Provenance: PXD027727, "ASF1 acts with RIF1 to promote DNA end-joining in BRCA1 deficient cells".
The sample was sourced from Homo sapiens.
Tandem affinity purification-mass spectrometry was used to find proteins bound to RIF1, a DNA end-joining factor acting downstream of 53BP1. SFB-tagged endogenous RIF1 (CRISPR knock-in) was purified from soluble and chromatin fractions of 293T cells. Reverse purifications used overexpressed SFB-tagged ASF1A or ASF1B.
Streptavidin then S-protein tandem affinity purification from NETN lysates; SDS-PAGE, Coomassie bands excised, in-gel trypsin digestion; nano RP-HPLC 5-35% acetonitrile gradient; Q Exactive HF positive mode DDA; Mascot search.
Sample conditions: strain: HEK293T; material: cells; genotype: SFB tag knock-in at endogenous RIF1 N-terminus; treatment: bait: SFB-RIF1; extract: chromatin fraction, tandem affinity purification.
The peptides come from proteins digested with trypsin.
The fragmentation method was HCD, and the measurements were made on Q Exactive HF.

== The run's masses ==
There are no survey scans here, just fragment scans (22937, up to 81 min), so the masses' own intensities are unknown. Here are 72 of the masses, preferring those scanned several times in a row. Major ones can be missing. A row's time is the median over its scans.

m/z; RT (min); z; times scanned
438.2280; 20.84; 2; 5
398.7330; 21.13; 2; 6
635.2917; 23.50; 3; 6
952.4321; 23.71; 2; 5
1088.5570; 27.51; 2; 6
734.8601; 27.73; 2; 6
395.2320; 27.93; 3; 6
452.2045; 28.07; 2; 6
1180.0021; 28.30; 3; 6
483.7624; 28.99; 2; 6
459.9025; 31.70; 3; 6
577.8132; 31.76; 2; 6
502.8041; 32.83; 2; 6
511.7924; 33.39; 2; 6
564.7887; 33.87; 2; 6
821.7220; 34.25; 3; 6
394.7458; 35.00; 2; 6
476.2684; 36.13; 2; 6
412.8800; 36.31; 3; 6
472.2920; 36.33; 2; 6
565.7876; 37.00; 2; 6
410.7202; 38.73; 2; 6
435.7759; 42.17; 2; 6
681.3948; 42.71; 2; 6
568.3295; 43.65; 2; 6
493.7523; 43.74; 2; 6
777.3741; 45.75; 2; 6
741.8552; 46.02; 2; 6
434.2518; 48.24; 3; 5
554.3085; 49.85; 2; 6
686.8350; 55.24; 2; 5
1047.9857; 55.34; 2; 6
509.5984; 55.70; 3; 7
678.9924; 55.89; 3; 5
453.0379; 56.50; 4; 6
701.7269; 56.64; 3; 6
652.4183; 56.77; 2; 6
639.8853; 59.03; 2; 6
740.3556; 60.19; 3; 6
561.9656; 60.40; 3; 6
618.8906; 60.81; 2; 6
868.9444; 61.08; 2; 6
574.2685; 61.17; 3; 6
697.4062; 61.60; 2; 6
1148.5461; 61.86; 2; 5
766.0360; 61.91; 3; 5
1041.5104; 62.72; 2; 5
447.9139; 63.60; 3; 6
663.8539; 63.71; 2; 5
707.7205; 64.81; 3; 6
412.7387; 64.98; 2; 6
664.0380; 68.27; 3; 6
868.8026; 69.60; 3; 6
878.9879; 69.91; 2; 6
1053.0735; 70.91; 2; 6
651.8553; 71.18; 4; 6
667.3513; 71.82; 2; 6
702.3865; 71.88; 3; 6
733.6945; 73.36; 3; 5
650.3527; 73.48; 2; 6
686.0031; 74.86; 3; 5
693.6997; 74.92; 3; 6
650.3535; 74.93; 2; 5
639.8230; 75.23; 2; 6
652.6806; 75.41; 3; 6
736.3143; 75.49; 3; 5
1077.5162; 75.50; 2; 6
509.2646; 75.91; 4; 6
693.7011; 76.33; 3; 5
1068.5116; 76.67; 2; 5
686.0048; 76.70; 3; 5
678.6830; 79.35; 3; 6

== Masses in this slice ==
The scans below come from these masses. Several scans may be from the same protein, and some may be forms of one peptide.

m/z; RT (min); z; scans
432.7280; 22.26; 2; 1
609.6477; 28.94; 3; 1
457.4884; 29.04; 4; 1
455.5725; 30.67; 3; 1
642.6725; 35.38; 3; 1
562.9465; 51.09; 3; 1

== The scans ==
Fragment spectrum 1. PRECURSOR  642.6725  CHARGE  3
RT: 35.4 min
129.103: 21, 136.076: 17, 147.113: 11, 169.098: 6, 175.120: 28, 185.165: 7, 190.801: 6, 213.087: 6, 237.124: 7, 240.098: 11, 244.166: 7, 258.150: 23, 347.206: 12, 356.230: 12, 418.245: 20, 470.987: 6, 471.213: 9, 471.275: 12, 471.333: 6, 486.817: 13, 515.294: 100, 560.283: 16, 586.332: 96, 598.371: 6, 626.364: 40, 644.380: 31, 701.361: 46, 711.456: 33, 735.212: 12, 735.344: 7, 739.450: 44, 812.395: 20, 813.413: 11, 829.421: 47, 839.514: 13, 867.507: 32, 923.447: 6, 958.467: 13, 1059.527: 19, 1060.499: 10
Top candidate: VLREQLQTEQDAPAATR (99%)
Ion assignments:
169.098  internal-AP
175.120  y1
185.165  a2
258.150  y5++
347.206  y3
418.245  y4
515.294  y5
586.332  y6
598.371  a5
626.364  b5
701.361  y7
711.456  a6
739.450  b6
812.395  y8-NH3
829.421  y8
839.514  a7
867.507  b7
958.467  y9
1059.527  y10

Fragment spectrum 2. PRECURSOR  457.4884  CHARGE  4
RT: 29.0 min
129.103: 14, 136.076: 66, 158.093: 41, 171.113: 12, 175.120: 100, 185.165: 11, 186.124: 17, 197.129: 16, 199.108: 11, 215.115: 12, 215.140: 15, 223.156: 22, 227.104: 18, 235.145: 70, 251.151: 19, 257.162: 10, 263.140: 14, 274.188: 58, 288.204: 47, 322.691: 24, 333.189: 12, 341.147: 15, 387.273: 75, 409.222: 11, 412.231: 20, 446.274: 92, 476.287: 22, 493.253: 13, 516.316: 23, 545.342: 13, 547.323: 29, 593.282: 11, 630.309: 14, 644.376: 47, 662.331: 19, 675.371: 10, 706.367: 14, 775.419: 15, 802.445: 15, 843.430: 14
Top candidate: NVHQNIHPENQELVR (99%)
Ion assignments:
158.093  y1-NH3
175.120  y1
186.124  a2
199.108  internal-PE-CO
223.156  internal-IH-CO
227.104  internal-PE
251.151  internal-IH
257.162  y2-NH3
274.188  y2
322.691  y5++
341.147  internal-PEN
387.273  y3
493.253  internal-HQNI
516.316  y4
593.282  b5
644.376  y5
706.367  b6
843.430  b7

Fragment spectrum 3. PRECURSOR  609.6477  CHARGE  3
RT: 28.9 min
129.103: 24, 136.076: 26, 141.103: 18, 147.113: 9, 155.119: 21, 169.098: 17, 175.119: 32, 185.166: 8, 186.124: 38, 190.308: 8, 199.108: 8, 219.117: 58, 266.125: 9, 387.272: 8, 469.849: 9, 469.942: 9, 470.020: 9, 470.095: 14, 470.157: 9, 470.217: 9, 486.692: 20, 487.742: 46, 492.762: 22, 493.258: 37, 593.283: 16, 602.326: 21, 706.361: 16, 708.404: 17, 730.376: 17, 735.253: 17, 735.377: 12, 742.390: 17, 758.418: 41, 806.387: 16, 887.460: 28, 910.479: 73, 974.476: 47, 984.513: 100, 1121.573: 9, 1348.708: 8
Same neutral mass as scan 2, in a different charge state and at about the same time. Shared peaks include that scan's b5, b6, y1 and y3.
Top candidate: NVHQNIHPENQELVR (99%)
Ion assignments:
175.119  y1
186.124  a2
387.272  y3
492.762  y8++
593.283  b5
706.361  b6
730.376  y12-NH3++
758.418  y6
887.460  y7
984.513  y8
1121.573  y9
1348.708  y11

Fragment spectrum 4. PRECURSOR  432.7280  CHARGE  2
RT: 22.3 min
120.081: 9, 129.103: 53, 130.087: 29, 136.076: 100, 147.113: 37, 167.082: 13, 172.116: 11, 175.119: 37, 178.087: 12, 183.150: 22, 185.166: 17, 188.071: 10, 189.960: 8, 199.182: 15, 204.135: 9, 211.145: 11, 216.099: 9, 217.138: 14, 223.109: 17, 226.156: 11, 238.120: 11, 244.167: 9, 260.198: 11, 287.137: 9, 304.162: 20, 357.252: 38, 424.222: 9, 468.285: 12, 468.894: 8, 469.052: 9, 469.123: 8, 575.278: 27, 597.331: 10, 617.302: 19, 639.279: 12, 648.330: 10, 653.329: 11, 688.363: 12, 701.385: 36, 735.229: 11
Top candidate: unassigned

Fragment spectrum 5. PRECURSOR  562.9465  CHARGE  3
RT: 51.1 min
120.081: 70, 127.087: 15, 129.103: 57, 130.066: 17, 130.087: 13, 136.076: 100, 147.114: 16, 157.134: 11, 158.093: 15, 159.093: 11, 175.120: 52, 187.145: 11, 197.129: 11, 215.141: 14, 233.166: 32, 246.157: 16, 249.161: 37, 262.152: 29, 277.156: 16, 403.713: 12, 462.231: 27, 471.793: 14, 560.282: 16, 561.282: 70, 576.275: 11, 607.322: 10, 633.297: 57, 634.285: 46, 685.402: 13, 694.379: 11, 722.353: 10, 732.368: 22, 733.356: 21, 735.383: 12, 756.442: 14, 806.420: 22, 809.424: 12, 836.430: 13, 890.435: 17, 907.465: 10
Top candidate: FLAQGTMEDKIYDR (60%)
Ion assignments:
120.081  immonium F
136.076  immonium Y
158.093  y1-NH3
175.120  y1
233.166  a2
694.379  y5
809.424  y6

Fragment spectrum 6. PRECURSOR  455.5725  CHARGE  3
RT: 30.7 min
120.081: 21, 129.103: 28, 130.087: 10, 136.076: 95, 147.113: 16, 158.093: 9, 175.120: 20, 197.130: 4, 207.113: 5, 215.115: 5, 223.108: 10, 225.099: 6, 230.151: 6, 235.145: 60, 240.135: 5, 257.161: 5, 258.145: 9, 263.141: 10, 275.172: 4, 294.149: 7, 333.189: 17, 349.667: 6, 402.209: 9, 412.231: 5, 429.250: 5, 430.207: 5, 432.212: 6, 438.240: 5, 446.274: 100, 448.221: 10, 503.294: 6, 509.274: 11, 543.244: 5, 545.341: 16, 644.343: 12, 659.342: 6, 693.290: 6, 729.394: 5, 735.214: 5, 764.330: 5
Top candidate: ISHQNYIAYQK (90%)
Ion assignments:
129.103  y1-H2O
130.087  y1-NH3
136.076  immonium Y
147.113  y1
257.161  y2-H2O
258.145  y2-NH3
275.172  y2
438.240  y3
509.274  y4

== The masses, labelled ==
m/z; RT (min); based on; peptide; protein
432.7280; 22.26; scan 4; no label; -
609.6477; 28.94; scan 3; NVHQNIHPENQELVR; RNF170
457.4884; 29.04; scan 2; NVHQNIHPENQELVR; RNF170
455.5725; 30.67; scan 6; ISHQNYIAYQK; USP48
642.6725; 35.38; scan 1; VLREQLQTEQDAPAATR; RNF170
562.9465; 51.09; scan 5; FLAQGTMEDKIYDR (uncertain); ATRX, if the peptide is right

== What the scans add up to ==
- Scans 1, 2 and 3: 2 peptides of E3 ubiquitin-protein ligase RNF170 (RNF170, Q96K19). These scans cover residues 47-78 of its 258 residues.